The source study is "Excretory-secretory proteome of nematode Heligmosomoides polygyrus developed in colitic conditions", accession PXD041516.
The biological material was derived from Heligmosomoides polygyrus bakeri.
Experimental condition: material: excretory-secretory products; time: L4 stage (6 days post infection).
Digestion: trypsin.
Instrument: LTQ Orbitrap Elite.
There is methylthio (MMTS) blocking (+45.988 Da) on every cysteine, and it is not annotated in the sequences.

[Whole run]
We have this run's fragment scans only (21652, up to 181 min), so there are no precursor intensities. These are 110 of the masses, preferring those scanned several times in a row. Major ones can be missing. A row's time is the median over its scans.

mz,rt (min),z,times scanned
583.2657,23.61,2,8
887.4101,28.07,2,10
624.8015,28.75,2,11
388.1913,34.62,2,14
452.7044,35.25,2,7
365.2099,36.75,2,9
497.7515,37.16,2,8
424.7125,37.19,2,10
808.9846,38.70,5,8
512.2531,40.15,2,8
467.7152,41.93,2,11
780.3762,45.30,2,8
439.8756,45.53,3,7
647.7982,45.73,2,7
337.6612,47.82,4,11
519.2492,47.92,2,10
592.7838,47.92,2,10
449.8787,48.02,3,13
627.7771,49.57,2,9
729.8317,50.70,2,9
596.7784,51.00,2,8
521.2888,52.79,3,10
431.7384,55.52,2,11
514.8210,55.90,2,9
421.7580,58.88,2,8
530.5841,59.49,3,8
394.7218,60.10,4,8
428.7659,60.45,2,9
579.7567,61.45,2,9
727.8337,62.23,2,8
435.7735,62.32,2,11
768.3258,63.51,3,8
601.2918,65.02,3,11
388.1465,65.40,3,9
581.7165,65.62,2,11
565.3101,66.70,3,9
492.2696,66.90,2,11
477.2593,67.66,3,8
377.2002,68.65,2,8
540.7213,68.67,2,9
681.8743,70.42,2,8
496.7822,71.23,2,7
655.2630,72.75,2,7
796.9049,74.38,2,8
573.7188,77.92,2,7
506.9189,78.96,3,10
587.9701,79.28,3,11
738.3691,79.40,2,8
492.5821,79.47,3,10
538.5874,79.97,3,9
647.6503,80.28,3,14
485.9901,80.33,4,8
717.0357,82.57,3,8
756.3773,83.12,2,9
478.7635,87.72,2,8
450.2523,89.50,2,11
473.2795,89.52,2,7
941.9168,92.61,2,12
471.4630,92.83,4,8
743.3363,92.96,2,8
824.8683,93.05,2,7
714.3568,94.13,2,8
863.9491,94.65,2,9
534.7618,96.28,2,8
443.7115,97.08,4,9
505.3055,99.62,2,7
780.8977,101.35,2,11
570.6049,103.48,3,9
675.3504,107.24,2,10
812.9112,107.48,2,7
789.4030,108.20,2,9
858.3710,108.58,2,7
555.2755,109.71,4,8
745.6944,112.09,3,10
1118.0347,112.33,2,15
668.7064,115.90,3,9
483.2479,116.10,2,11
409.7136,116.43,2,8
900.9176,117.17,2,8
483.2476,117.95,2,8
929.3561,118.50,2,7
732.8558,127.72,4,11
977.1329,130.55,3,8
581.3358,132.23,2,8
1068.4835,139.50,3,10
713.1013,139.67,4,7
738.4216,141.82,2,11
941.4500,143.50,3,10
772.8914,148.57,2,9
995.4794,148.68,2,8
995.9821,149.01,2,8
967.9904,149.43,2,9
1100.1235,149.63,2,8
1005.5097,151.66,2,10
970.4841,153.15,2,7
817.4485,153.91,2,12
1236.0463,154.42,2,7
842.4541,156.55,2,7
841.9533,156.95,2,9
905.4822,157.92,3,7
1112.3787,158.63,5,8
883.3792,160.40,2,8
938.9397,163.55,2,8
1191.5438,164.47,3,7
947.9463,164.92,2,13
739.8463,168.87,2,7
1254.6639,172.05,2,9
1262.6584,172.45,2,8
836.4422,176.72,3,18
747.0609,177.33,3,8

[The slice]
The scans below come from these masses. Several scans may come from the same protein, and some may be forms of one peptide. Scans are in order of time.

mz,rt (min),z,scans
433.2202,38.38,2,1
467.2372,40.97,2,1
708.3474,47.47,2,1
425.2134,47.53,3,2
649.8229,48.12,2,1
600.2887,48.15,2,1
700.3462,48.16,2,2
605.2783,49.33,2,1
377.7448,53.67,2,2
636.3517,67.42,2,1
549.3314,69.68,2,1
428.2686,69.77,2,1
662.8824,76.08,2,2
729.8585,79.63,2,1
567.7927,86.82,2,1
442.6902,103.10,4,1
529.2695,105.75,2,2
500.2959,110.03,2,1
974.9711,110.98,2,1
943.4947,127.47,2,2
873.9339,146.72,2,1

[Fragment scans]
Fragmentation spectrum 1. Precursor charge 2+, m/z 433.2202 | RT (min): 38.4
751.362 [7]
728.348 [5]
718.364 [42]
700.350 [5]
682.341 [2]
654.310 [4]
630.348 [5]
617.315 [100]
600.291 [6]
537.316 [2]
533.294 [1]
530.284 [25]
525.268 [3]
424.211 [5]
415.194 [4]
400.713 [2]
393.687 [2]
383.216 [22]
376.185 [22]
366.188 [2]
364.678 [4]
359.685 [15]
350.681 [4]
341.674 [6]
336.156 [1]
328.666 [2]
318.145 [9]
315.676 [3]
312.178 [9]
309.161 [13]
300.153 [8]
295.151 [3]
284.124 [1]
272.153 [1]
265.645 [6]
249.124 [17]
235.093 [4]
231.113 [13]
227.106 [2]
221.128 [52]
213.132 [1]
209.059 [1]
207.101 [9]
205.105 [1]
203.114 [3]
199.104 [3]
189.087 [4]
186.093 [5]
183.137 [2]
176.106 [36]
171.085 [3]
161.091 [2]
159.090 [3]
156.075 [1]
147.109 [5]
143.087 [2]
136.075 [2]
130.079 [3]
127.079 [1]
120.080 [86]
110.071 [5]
Ion assignments: {"110.071": "imm H", "120.080": "imm F", "161.091": "int. TS-CO", "189.087": "int. TS", "221.128": "a2", "231.113": "b2-H2O", "249.124": "b2", "265.645": "y4^2", "295.151": "y2-NH3", "300.153": "y5-H2O^2", "309.161": "y5^2", "312.178": "y2", "318.145": "b3-H2O", "336.156": "b3", "350.681": "y6-H2O^2", "359.685": "y6^2", "366.188": "y3-NH3", "383.216": "y3", "424.211": "prec-H2O^2", "530.284": "y4", "600.291": "y5-NH3", "617.315": "y5", "700.350": "y6-H2O", "718.364": "y6"}
Best match: FTSFAHR
Certainty: 0.99
Source protein: Galectin (A0A8L8KMH7)

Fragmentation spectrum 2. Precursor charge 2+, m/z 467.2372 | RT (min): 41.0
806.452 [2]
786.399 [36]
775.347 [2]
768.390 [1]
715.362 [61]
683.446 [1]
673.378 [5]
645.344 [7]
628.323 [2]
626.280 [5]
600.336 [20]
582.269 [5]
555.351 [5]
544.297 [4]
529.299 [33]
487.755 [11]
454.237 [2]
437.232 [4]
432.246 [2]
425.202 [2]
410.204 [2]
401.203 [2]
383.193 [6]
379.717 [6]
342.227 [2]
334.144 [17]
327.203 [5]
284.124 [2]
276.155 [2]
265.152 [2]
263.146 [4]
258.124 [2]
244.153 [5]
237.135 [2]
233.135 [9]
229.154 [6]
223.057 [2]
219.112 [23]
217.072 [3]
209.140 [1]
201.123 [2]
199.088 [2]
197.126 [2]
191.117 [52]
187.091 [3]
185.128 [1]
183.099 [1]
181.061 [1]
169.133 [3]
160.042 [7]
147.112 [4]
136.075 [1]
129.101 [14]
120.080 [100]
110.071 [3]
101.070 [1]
Ion assignments: {"120.080": "imm F", "129.101": "y1-H2O", "147.112": "y1", "169.133": "int. PV-CO", "191.117": "a2", "197.126": "int. PV", "219.112": "b2", "265.152": "y5^2", "276.155": "y2", "284.124": "int. DAP", "334.144": "b3", "383.193": "int. DAPV", "432.246": "y4", "529.299": "y5", "600.336": "y6", "715.362": "y7", "768.390": "y8-H2O", "786.399": "y8"}
Best match: FADAPVGEK
Certainty: 0.99
Source protein: BZIP domain-containing protein (HPBE_LOCUS8975, A0A183FNB5)

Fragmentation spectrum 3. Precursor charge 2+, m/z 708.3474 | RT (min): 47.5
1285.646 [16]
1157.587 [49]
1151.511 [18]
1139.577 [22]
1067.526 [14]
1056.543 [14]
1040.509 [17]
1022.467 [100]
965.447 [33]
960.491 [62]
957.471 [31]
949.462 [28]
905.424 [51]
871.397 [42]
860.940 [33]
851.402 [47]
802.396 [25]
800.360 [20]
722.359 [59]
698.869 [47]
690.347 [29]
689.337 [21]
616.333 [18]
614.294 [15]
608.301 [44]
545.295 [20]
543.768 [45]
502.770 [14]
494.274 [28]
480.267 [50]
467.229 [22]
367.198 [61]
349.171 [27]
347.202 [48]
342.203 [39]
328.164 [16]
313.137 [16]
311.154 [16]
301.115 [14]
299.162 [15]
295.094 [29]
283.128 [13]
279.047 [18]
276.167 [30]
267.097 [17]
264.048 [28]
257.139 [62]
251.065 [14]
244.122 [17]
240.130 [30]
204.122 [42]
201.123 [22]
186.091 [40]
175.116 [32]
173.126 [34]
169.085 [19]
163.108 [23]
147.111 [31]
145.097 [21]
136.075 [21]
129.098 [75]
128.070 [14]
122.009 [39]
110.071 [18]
Ion assignments: none
Best match: unknown

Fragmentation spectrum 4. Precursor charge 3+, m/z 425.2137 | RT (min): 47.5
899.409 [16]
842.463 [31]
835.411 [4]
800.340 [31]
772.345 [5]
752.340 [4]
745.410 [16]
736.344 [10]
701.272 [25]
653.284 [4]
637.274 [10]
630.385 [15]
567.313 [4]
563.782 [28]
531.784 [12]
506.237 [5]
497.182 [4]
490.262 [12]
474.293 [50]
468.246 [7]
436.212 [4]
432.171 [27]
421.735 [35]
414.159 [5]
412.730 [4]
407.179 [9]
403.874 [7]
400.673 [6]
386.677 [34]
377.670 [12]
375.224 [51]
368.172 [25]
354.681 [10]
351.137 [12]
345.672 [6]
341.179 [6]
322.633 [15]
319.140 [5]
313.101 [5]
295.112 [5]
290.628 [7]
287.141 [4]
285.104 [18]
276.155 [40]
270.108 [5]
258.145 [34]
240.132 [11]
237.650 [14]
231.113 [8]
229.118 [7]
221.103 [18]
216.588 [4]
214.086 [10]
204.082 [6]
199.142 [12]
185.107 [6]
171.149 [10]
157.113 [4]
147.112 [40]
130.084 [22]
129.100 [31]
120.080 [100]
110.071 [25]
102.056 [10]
Ion assignments: none
Best match: unknown

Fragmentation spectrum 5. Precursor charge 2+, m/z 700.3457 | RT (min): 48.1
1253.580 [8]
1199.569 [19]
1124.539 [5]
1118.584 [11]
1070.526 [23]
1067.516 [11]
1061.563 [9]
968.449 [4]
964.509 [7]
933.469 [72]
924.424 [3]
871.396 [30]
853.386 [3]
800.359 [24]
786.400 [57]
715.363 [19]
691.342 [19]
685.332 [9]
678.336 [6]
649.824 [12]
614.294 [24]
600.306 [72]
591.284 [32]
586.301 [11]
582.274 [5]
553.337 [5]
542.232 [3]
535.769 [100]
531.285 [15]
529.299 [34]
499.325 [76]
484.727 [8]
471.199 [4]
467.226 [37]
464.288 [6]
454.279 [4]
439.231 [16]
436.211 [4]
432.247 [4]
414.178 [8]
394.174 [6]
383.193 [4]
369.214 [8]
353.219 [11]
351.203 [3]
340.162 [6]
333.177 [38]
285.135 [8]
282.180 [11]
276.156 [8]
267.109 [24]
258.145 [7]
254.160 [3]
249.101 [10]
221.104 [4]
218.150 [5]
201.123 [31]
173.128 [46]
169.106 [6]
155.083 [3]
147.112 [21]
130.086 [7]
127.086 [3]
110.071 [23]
Against scan 2, the neutral mass is about 466.22 Da heavier. The peaks in common include that scan's y1, y2, y4, y5, y7 and y8. Moved by the same mass: that scan's b2 to 685.332 (b6 here), b3 to 800.359 (b7 here).
Ion assignments: {"110.071": "imm H", "130.086": "y1-NH3", "147.112": "y1", "173.128": "a2", "201.123": "b2", "258.145": "y2-H2O", "267.109": "int. EH", "276.156": "y2", "285.135": "int. HF", "333.177": "y3", "383.193": "int. DAPV", "414.178": "int. EHF", "432.247": "y4", "439.231": "a4", "467.226": "b4", "471.199": "int. HFAD", "484.727": "b9^2", "529.299": "y5", "535.769": "y10^2", "586.301": "a5", "591.284": "y11-H2O^2", "614.294": "b5", "649.824": "y12^2", "685.332": "b6", "691.342": "prec-H2O^2", "715.363": "y7", "786.400": "y8", "800.359": "b7", "853.386": "b8-H2O", "871.396": "b8", "933.469": "y9", "968.449": "b9", "1067.516": "b10", "1070.526": "y10", "1124.539": "b11", "1199.569": "y11", "1253.580": "b12"}
Best match: TVEHFADAPVGEK
Certainty: 0.99
Source protein: BZIP domain-containing protein (HPBE_LOCUS8975, A0A183FNB5)

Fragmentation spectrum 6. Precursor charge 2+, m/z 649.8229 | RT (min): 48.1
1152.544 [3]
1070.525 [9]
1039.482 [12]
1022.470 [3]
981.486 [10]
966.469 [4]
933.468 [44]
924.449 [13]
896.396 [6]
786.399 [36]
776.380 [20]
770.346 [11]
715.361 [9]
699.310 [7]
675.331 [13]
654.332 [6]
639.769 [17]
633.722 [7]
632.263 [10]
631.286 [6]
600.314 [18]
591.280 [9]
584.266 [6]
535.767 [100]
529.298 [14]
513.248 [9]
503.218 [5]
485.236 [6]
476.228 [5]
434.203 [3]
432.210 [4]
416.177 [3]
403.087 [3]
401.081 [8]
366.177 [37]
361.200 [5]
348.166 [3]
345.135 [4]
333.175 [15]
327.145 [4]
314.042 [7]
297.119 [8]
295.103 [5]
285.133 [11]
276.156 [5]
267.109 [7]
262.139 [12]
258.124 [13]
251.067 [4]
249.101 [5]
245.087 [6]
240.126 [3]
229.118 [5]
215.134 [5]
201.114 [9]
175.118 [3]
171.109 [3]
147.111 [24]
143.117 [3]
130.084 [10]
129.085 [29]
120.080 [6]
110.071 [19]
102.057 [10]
Against scan 5, the neutral mass is about 101.05 Da lighter. Recurring here: scan 5's y2, y3, y5, y7, y8, y9, y10 and y10^2. Shifted by that mass, divided by the ion's charge: scan 5's b4 to 366.177 (b3 here), b5 to 513.248 (b4 here), b7 to 699.310 (b6 here), b8 to 770.346 (b7 here), b9^2 to 434.203 (b8^2 here).
Ion assignments: {"110.071": "imm H", "120.080": "imm F", "130.084": "y1-NH3", "147.111": "y1", "229.118": "b2", "267.109": "int. EH", "276.156": "y2", "285.133": "int. HF", "333.175": "y3", "348.166": "b3-H2O", "366.177": "b3", "434.203": "b8^2", "513.248": "b4", "529.298": "y5", "535.767": "y10^2", "591.280": "y11-H2O^2", "699.310": "b6", "715.361": "y7", "770.346": "b7", "786.399": "y8", "933.468": "y9", "966.469": "b9", "1070.525": "y10"}
Best match: VEHFADAPVGEK
Certainty: 0.99
Source protein: BZIP domain-containing protein (HPBE_LOCUS8975, A0A183FNB5)

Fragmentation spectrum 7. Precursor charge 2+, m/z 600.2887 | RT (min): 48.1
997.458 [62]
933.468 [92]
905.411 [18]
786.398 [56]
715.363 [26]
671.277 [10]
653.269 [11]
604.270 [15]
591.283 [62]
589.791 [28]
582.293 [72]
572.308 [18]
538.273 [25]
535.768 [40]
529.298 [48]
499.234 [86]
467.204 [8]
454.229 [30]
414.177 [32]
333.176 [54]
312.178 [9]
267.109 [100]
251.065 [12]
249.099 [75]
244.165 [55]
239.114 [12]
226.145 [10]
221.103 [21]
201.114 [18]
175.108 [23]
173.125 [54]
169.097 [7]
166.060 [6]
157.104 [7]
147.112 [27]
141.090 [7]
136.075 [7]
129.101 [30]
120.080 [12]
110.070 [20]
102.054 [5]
Relative to scan 6, this peptide measures about 99.07 Da lighter. The peaks in common include scan 6's y1, y3, y5, y7, y8, y9 and y10^2. Moved by the same mass: that scan's b3 to 267.109 (b2 here), b4 to 414.177 (b3 here), b7 to 671.277 (b6 here).
Ion assignments: {"102.054": "a1", "110.070": "imm H", "120.080": "imm F", "129.101": "y1-H2O", "147.112": "y1", "169.097": "int. AP", "239.114": "a2", "249.099": "b2-H2O", "267.109": "b2", "333.176": "y3", "414.177": "b3", "467.204": "b4-H2O", "529.298": "y5", "535.768": "y10^2", "591.283": "prec-H2O^2", "653.269": "b6-H2O", "671.277": "b6", "715.363": "y7", "786.398": "y8", "933.468": "y9"}
Best match: EHFADAPVGEK
Certainty: 0.99
Source protein: BZIP domain-containing protein (HPBE_LOCUS8975, A0A183FNB5)

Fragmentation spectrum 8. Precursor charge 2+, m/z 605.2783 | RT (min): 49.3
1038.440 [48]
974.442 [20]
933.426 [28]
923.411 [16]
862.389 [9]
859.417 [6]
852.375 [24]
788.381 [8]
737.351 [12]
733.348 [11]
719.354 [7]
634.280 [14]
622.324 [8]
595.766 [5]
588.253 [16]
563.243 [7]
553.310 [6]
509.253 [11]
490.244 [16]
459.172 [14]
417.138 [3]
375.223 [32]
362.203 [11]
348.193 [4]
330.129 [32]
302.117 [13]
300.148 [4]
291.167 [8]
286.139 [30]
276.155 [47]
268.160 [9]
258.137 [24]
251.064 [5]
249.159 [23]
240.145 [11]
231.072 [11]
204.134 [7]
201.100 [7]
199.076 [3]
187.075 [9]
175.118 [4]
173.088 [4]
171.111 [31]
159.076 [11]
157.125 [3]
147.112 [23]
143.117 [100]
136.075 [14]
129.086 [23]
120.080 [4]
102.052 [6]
Ion assignments: {"143.117": "a2", "147.112": "y1", "159.076": "int. AS", "171.111": "b2", "204.134": "y2", "286.139": "b3", "291.167": "y3", "362.203": "y4", "595.766": "prec-H2O^2", "622.324": "y6", "737.351": "y7", "788.381": "y8-CH4SO", "852.375": "y8", "859.417": "y9-CH4SO", "923.411": "y9", "974.442": "y10-CH4SO", "1038.440": "y10"}
Best match: GIDADDLM(ox)ASGK isolated at M+1
Certainty: 0.99
Source protein: Transthyretin-like family protein (HPBE_LOCUS4367, A0A183FDM9)

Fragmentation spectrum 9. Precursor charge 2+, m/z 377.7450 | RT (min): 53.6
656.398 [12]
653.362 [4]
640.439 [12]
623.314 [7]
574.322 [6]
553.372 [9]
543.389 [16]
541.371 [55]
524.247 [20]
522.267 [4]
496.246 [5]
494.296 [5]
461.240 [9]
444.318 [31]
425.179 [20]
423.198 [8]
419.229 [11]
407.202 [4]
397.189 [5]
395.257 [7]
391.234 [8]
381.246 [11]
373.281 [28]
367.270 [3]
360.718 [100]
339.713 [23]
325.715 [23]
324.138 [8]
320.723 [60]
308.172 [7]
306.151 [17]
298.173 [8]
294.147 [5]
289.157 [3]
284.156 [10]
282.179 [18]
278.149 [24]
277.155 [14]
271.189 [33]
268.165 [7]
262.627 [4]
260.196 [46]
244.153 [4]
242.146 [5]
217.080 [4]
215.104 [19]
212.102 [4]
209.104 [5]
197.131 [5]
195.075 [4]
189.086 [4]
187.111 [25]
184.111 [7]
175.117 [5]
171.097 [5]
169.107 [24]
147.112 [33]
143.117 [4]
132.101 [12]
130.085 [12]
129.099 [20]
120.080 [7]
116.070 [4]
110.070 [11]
Ion assignments: {"130.085": "y1-NH3", "147.112": "y1", "184.111": "a2", "195.075": "b2-NH3", "212.102": "b2", "260.196": "y2", "268.165": "int. PVA", "294.147": "b3-NH3", "320.723": "y6^2", "373.281": "y3", "444.318": "y4", "543.389": "y5", "640.439": "y6"}
Best match: NPVAIIK
Certainty: 0.99
Source protein: Macrophage migration inhibitory factor (HPBE_LOCUS13691, A0A183FYG9)

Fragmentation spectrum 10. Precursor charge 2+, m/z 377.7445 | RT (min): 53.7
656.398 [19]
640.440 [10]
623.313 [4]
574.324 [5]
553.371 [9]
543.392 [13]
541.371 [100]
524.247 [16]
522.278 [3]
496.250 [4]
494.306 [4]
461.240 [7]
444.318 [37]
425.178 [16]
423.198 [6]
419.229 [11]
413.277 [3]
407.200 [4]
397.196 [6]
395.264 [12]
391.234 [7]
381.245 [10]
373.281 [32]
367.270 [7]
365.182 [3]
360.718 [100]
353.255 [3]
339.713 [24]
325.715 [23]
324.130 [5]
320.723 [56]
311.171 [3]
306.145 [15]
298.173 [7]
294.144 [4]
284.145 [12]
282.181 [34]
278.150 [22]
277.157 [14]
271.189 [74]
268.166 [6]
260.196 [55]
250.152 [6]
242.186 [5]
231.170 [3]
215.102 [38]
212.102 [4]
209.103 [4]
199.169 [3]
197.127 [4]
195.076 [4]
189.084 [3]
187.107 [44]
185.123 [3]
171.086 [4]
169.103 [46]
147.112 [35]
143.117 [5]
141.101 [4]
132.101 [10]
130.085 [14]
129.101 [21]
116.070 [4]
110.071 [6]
The same precursor as scan 9 and at about the same time. The peaks in common include scan 9's b2, y1, y2, y3, y4, y5, y6 and y6^2.
Ion assignments: {"129.101": "y1-H2O", "130.085": "y1-NH3", "147.112": "y1", "195.076": "b2-NH3", "212.102": "b2", "242.186": "y2-H2O", "260.196": "y2", "268.166": "int. PVA", "294.144": "b3-NH3", "311.171": "b3", "320.723": "y6^2", "365.182": "b4-NH3", "373.281": "y3", "444.318": "y4", "543.392": "y5", "640.440": "y6"}
Best match: NPVAIIK
Certainty: 0.99
Source protein: Macrophage migration inhibitory factor (HPBE_LOCUS13691, A0A183FYG9)

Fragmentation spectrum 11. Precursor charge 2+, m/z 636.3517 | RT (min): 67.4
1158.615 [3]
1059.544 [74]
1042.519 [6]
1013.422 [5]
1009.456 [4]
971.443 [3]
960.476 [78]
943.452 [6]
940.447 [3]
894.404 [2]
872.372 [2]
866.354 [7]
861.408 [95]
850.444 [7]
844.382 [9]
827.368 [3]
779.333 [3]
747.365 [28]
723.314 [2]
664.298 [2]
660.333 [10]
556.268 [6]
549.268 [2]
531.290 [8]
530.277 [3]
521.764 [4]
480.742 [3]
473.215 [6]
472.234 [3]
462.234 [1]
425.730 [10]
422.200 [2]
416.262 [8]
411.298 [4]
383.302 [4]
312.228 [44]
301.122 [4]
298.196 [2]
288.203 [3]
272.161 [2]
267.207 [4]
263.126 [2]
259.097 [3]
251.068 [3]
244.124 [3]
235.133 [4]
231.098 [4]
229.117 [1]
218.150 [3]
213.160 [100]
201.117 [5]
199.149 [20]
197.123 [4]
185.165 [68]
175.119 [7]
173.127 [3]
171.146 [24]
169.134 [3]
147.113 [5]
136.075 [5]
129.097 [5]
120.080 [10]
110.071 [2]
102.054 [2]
Ion assignments: {"102.054": "imm E", "175.119": "y1", "185.165": "a2", "213.160": "b2", "288.203": "y2", "312.228": "b3", "383.302": "a4", "411.298": "b4", "416.262": "y3", "422.200": "y7-H2O^2", "480.742": "y8^2", "521.764": "y9-NH3^2", "530.277": "y9^2", "531.290": "y4", "660.333": "y5", "747.365": "y6", "844.382": "y7-NH3", "861.408": "y7", "943.452": "y8-NH3", "960.476": "y8", "1042.519": "y9-NH3", "1059.544": "y9", "1158.615": "y10"}
Best match: LVVVNSEDQLR
Certainty: 0.99
Source protein: ZP domain-containing protein (HPBE_LOCUS23173, A0A183GKF4)

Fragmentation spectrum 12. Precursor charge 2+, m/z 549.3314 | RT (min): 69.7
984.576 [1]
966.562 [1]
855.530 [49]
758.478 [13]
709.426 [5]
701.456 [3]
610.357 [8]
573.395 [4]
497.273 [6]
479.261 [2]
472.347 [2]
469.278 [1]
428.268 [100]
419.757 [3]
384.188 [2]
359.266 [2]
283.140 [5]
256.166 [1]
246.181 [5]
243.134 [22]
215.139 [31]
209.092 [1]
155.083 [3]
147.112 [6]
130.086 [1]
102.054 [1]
Ion assignments: {"102.054": "imm E", "130.086": "y1-NH3", "147.112": "y1", "155.083": "int. PG", "215.139": "a2", "243.134": "b2", "246.181": "y2", "283.140": "int. PGQ", "359.266": "y3", "384.188": "int. PGQT", "419.757": "y8-NH3^2", "428.268": "y8^2", "472.347": "y4", "497.273": "int. PGQTL", "573.395": "y5", "610.357": "int. PGQTLI", "701.456": "y6", "758.478": "y7", "855.530": "y8", "966.562": "y9-H2O", "984.576": "y9"}
Best match: IEPGQTLIVK
Certainty: 0.99
Source protein: Galectin (A0A8L8KMH7)

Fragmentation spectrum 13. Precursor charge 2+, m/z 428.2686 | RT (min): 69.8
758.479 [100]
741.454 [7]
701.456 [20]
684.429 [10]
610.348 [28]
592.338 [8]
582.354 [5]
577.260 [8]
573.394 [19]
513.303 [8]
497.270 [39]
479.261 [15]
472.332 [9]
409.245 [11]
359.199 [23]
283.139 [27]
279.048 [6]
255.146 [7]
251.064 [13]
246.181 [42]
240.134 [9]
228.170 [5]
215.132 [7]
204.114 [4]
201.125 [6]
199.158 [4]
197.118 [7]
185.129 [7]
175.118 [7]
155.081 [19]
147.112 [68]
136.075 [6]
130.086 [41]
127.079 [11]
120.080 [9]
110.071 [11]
Against scan 12, the neutral mass is about 242.13 Da lighter. Shared peaks include that scan's y1, y2, y5, y6 and y7.
Ion assignments: {"130.086": "y1-NH3", "147.112": "y1", "155.081": "b2", "228.170": "y2-H2O", "246.181": "y2", "255.146": "a3", "283.139": "b3", "479.261": "b5-H2O", "497.270": "b5", "573.394": "y5", "592.338": "b6-H2O", "610.348": "b6", "684.429": "y6-NH3", "701.456": "y6", "741.454": "y7-NH3", "758.479": "y7"}
Best match: PGQTLIVK
Certainty: 0.99
Source protein: Galectin (A0A8L8KMH7)

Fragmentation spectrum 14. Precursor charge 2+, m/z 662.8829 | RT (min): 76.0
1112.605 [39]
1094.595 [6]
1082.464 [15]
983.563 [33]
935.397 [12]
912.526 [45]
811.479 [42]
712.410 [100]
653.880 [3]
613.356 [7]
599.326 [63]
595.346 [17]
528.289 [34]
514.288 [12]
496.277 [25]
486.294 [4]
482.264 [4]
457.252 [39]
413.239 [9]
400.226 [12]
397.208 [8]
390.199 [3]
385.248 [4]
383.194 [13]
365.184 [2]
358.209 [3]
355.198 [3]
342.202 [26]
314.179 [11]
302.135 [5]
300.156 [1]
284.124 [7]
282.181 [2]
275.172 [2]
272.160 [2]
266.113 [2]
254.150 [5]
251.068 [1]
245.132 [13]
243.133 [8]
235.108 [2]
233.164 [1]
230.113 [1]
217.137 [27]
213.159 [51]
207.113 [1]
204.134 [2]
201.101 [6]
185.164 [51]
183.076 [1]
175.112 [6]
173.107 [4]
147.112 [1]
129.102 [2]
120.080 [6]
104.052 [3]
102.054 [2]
Ion assignments: {"102.054": "imm E", "185.164": "a2", "213.159": "b2", "243.133": "int. LE", "254.150": "int. ATV-H2O", "272.160": "int. ATV", "284.124": "int. EAT-H2O", "302.135": "int. EAT", "342.202": "b3", "400.226": "y4", "413.239": "b4", "457.252": "y5", "486.294": "a5", "496.277": "b5-H2O", "514.288": "b5", "528.289": "y6", "595.346": "b6-H2O", "599.326": "y7", "613.356": "b6", "653.880": "prec-H2O^2", "712.410": "y8", "811.479": "y9", "912.526": "y10", "983.563": "y11", "1094.595": "y12-H2O", "1112.605": "y12"}
Best match: VLEATVIAAGPGAR
Certainty: 0.99
Source protein: 10 kDa heat shock protein, mitochondrial (HPBE_LOCUS7352, A0A183FJW3)

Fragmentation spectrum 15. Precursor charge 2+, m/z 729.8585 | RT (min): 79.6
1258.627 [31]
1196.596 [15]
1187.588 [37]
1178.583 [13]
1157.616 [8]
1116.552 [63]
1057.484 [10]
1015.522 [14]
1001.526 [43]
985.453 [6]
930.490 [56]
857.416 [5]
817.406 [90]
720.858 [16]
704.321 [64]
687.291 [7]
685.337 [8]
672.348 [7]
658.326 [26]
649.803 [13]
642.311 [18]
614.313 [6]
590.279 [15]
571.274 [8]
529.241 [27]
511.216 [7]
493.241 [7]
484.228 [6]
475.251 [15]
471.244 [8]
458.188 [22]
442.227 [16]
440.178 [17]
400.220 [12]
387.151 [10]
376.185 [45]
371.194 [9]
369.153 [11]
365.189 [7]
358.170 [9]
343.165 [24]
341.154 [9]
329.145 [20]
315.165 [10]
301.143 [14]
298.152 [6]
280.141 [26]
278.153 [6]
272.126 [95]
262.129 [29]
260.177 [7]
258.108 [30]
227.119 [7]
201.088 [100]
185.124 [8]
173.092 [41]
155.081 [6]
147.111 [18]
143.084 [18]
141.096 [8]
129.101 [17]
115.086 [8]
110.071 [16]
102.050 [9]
Ion assignments: {"129.101": "y1-H2O", "147.111": "y1", "173.092": "a2", "201.088": "b2", "258.108": "int. AAD", "272.126": "b3", "315.165": "a4", "329.145": "int. NDV", "343.165": "b4", "358.170": "y3-H2O", "371.194": "int. ADAL", "376.185": "y3", "387.151": "int. EAAD", "440.178": "b5-H2O", "442.227": "int. INDV", "458.188": "b5", "475.251": "y4", "511.216": "b6-H2O", "590.279": "y5", "614.313": "a7", "642.311": "b7", "685.337": "y13-H2O^2", "687.291": "y6-NH3", "704.321": "y6", "720.858": "prec-H2O^2", "817.406": "y7", "930.490": "y8", "1001.526": "y9", "1116.552": "y10", "1187.588": "y11", "1258.627": "y12"}
Best match: AEAADALINDVNDK
Certainty: 0.99
Source protein: Cytochrome c domain-containing protein (HPBE_LOCUS16745, A0A3P7ZZM3)

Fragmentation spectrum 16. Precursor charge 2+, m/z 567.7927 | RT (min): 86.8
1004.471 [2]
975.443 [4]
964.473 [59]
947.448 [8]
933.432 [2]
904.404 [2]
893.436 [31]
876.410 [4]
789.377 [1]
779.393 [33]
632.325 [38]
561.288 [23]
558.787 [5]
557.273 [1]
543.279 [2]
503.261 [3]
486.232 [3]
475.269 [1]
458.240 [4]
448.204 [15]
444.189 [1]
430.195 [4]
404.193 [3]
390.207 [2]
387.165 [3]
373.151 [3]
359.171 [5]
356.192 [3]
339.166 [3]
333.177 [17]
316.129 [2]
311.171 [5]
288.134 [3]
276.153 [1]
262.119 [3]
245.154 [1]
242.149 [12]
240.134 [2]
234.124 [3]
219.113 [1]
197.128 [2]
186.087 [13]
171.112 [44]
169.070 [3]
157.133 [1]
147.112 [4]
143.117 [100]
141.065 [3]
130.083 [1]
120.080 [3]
Ion assignments: {"120.080": "imm F", "143.117": "a2", "147.112": "y1", "171.112": "b2", "186.087": "int. AN", "219.113": "int. FA", "234.124": "int. NF-CO", "242.149": "b3", "262.119": "int. NF", "276.153": "y2", "333.177": "y3", "339.166": "b4-NH3", "356.192": "b4", "404.193": "int. ANFA", "430.195": "y4-H2O", "448.204": "y4", "475.269": "a5", "486.232": "b5-NH3", "503.261": "b5", "543.279": "y5-H2O", "557.273": "b6-NH3", "558.787": "prec-H2O^2", "561.288": "y5", "632.325": "y6", "779.393": "y7", "876.410": "y8-NH3", "893.436": "y8", "947.448": "y9-NH3", "964.473": "y9"}
Best match: GIANFALDGEK
Certainty: 0.99
Source protein: BZIP domain-containing protein (HPBE_LOCUS8975, A0A183FNB5)

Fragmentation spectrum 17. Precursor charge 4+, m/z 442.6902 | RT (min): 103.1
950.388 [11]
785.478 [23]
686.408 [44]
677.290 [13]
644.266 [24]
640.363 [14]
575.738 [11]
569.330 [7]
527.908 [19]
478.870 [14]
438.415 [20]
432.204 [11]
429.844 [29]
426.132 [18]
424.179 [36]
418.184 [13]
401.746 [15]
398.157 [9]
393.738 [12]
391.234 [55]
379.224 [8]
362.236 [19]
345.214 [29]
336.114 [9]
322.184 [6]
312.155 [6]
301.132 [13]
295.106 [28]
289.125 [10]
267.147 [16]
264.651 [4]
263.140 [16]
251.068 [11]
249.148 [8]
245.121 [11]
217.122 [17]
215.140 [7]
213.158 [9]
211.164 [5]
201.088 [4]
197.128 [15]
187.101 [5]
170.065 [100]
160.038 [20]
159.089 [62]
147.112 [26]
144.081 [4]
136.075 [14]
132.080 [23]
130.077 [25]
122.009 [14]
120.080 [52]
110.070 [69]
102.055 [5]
Ion assignments: {"102.055": "imm E", "110.070": "imm H", "120.080": "imm F", "147.112": "y1", "264.651": "y4^2", "391.234": "y3", "418.184": "y7^2", "429.844": "y11^3", "432.204": "int. FFH", "478.870": "y12^3", "575.738": "y10^2", "644.266": "y11^2", "677.290": "y5", "950.388": "y8"}
Best match: WFFHAEDGTCHPFK
Certainty: 0.98
Source protein: Kunitz/Bovine pancreatic trypsin inhibitor domain protein (HPBE_LOCUS11027, A0A183FSR9)

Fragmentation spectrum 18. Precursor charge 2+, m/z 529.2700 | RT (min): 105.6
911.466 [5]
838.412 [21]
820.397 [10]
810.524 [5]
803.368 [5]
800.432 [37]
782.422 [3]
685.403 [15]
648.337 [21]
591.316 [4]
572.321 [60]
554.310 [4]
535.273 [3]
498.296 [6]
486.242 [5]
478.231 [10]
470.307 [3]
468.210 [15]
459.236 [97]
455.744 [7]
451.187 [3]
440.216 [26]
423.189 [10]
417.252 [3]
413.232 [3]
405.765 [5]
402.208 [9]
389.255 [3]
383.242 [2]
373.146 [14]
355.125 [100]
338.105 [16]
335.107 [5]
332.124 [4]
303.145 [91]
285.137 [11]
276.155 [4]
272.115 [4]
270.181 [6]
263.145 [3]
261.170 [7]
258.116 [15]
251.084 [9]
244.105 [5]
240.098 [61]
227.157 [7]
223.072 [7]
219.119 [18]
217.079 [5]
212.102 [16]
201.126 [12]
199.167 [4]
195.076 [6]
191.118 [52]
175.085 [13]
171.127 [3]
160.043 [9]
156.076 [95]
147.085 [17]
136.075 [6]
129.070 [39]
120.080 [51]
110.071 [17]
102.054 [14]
Ion assignments: {"102.054": "a1", "110.071": "imm H", "120.080": "imm F", "156.076": "y1", "240.098": "b2-H2O", "270.181": "int. LGV", "285.137": "y2-H2O", "303.145": "y2", "355.125": "b3-H2O", "402.208": "y3", "417.252": "int. LGVF", "455.744": "y8-H2O^2", "459.236": "y4", "468.210": "b4-H2O", "572.321": "y5", "685.403": "y6", "782.422": "y7-H2O", "800.432": "y7", "911.466": "y8-NH3"}
Best match: EQDLLGVFH
Certainty: 0.99
Source protein: 10 kDa heat shock protein, mitochondrial (HPBE_LOCUS7352, A0A183FJW3)

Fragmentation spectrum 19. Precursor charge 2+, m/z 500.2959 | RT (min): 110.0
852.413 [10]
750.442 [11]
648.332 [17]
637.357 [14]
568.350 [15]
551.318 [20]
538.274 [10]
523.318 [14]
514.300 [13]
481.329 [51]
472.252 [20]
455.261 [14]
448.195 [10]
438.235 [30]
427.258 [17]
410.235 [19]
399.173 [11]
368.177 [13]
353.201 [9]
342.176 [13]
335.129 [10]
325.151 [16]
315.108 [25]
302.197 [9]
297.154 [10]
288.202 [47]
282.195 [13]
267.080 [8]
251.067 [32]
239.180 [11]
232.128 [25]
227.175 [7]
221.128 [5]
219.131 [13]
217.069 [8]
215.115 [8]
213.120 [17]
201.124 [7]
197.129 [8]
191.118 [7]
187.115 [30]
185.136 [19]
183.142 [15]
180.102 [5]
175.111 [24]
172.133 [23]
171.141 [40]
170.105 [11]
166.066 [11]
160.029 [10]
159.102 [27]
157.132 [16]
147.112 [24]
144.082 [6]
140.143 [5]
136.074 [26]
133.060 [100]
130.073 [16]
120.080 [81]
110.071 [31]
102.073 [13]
Ion assignments: none
Best match: no reliable match

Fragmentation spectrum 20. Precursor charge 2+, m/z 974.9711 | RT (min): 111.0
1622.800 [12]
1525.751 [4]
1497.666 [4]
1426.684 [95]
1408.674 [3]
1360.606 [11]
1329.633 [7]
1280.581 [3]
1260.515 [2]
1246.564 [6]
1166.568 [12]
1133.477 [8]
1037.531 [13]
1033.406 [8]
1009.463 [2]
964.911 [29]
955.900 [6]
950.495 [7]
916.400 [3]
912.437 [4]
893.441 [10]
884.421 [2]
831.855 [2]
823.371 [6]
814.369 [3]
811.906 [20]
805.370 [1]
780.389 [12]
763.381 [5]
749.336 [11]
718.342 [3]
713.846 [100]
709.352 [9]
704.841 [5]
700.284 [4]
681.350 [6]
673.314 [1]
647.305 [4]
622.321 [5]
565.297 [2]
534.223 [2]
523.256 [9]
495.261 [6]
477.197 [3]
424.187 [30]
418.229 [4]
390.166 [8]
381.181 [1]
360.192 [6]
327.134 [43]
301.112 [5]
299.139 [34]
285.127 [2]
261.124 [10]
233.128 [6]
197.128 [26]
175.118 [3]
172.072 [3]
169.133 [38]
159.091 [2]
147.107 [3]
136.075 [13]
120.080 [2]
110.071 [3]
Ion assignments: {"120.080": "imm F", "136.075": "imm Y", "169.133": "int. PV-CO", "197.128": "int. PV", "233.128": "int. YP-CO", "261.124": "int. YP", "299.139": "a2", "327.134": "b2", "360.192": "int. YPV", "390.166": "int. PYE", "418.229": "y4", "424.187": "b3", "477.197": "int. PYES", "495.261": "a4", "523.256": "b4", "534.223": "int. PYESG", "565.297": "y5", "622.321": "y6", "647.305": "int. PYESGI", "673.314": "int. PVPYES", "704.841": "y14-H2O^2", "709.352": "y7", "713.846": "y14^2", "763.381": "y15^2", "780.389": "y8", "811.906": "y16^2", "893.441": "y17^2", "950.495": "y10", "1037.531": "y11", "1166.568": "y12", "1329.633": "y13", "1408.674": "y14-H2O", "1426.684": "y14", "1525.751": "y15", "1622.800": "y16"}
Best match: YYPVPYESGIASGFGVDK
Certainty: 0.99
Source protein: Galectin (A0A8L8KMH7)

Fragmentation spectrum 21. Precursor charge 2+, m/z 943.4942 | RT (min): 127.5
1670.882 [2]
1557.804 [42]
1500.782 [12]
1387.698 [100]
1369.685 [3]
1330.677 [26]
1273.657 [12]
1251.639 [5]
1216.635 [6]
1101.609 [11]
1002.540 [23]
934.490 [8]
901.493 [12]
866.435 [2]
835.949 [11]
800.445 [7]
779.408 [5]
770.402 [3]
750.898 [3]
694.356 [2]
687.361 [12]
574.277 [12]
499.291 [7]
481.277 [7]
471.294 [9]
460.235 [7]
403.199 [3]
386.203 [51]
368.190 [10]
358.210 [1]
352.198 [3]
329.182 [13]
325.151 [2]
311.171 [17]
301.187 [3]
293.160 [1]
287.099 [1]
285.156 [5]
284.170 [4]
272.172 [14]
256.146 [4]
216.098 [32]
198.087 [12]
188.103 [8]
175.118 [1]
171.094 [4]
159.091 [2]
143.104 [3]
Ion assignments: {"175.118": "y1", "188.103": "a2", "198.087": "b2-H2O", "216.098": "b2", "272.172": "y2", "285.156": "int. LNG", "287.099": "int. GGGD", "301.187": "a3", "311.171": "b3-H2O", "329.182": "b3", "358.210": "a4", "368.190": "b4-H2O", "386.203": "b4", "460.235": "y4", "471.294": "a5", "481.277": "b5-H2O", "499.291": "b5", "574.277": "y5", "687.361": "y6", "694.356": "y14^2", "750.898": "y15^2", "770.402": "y16-H2O^2", "779.408": "y16^2", "800.445": "y7", "835.949": "y17^2", "866.435": "b10-H2O", "901.493": "y8", "934.490": "prec-H2O^2", "1002.540": "y9", "1101.609": "y10", "1216.635": "y11", "1273.657": "y12", "1330.677": "y13", "1369.685": "y14-H2O", "1387.698": "y14", "1500.782": "y15", "1557.804": "y16", "1670.882": "y17"}
Best match: NTIGIGGGDVTTLLNGMPR
Certainty: 0.99
Source protein: SCP domain-containing protein (HPBE_LOCUS18681, A0A183G9Q1)

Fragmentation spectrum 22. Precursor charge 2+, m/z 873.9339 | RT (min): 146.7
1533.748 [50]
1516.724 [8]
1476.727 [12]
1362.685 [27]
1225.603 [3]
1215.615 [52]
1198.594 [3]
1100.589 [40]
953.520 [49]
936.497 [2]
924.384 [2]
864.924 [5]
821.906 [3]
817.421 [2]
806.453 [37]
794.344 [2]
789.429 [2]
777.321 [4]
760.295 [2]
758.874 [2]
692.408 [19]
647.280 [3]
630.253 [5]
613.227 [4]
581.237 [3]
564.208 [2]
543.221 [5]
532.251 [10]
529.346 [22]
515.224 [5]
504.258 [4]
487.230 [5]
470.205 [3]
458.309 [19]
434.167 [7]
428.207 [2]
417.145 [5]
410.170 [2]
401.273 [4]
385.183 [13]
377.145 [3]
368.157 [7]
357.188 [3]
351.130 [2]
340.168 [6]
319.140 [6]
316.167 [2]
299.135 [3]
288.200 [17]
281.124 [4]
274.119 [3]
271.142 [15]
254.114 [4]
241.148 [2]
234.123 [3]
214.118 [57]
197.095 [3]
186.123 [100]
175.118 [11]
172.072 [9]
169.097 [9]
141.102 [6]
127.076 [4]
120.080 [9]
Ion assignments: {"120.080": "imm F", "172.072": "int. GN", "175.118": "y1", "186.123": "a2", "197.095": "b2-NH3", "214.118": "b2", "254.114": "b3-NH3", "271.142": "b3", "288.200": "y2", "319.140": "int. GNF", "357.188": "a4", "368.157": "b4-NH3", "377.145": "int. NFD", "385.183": "b4", "410.170": "int. FDF", "434.167": "int. GNFD", "458.309": "y4", "504.258": "a5", "515.224": "b5-NH3", "529.346": "y5", "532.251": "b5", "630.253": "b6-NH3", "647.280": "b6", "692.408": "y6", "777.321": "b7-NH3", "789.429": "y7-NH3", "794.344": "b7", "806.453": "y7", "864.924": "prec-H2O^2", "924.384": "b8-NH3", "936.497": "y8-NH3", "953.520": "y8", "1100.589": "y9", "1198.594": "y10-NH3", "1215.615": "y10", "1362.685": "y11", "1476.727": "y12", "1516.724": "y13-NH3", "1533.748": "y13"}
Best match: NVGNFDFFNYAGILR
Certainty: 0.99
Source protein: Beta-glucuronidase (HPBE_LOCUS13996, A0A183FZ52)

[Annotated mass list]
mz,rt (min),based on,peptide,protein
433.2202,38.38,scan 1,FTSFAHR,Galectin (A0A8L8KMH7)
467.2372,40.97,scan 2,FADAPVGEK,BZIP domain-containing protein (A0A183FNB5)
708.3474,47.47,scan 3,unknown,-
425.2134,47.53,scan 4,unknown,-
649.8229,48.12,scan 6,VEHFADAPVGEK,BZIP domain-containing protein (A0A183FNB5)
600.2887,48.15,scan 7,EHFADAPVGEK,BZIP domain-containing protein (A0A183FNB5)
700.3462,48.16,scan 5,TVEHFADAPVGEK,BZIP domain-containing protein (A0A183FNB5)
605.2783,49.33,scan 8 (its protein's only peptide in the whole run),GIDADDLM(ox)ASGK isolated at M+1,Transthyretin-like family protein (A0A183FDM9) (rests on one peptide)
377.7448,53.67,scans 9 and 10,NPVAIIK,Macrophage migration inhibitory factor (A0A183FYG9)
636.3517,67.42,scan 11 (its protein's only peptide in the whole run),LVVVNSEDQLR,ZP domain-containing protein (A0A183GKF4) (rests on one peptide)
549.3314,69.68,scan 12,IEPGQTLIVK,Galectin (A0A8L8KMH7)
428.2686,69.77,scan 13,PGQTLIVK,Galectin (A0A8L8KMH7)
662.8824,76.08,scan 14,VLEATVIAAGPGAR,"10 kDa heat shock protein, mitochondrial (A0A183FJW3)"
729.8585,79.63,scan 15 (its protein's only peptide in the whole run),AEAADALINDVNDK,Cytochrome c domain-containing protein (A0A3P7ZZM3) (rests on one peptide)
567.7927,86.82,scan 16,GIANFALDGEK,BZIP domain-containing protein (A0A183FNB5)
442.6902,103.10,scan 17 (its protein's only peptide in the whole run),WFFHAEDGTCHPFK,Kunitz/Bovine pancreatic trypsin inhibitor domain protein (A0A183FSR9) (rests on one peptide)
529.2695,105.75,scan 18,EQDLLGVFH,"10 kDa heat shock protein, mitochondrial (A0A183FJW3)"
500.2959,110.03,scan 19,unknown,-
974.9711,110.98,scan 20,YYPVPYESGIASGFGVDK,Galectin (A0A8L8KMH7)
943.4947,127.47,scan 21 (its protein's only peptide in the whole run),NTIGIGGGDVTTLLNGMPR,SCP domain-containing protein (A0A183G9Q1) (rests on one peptide)
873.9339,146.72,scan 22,NVGNFDFFNYAGILR,Beta-glucuronidase (A0A183FZ52)

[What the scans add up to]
- Scans 1, 12, 13 and 20: 4 peptides of Galectin (A0A8L8KMH7). These scans cover residues 6-15, 132-149 and 235-241 of its 264 residues.
- Scans 2, 5, 6, 7 and 16: 5 peptides of BZIP domain-containing protein (HPBE_LOCUS8975, A0A183FNB5). These scans cover residues 40-63 of its 129 residues.
- Scans 14 and 18: 2 peptides of 10 kDa heat shock protein, mitochondrial (HPBE_LOCUS7352, A0A183FJW3). These scans cover residues 36-49 and 88-96 of its 96 residues.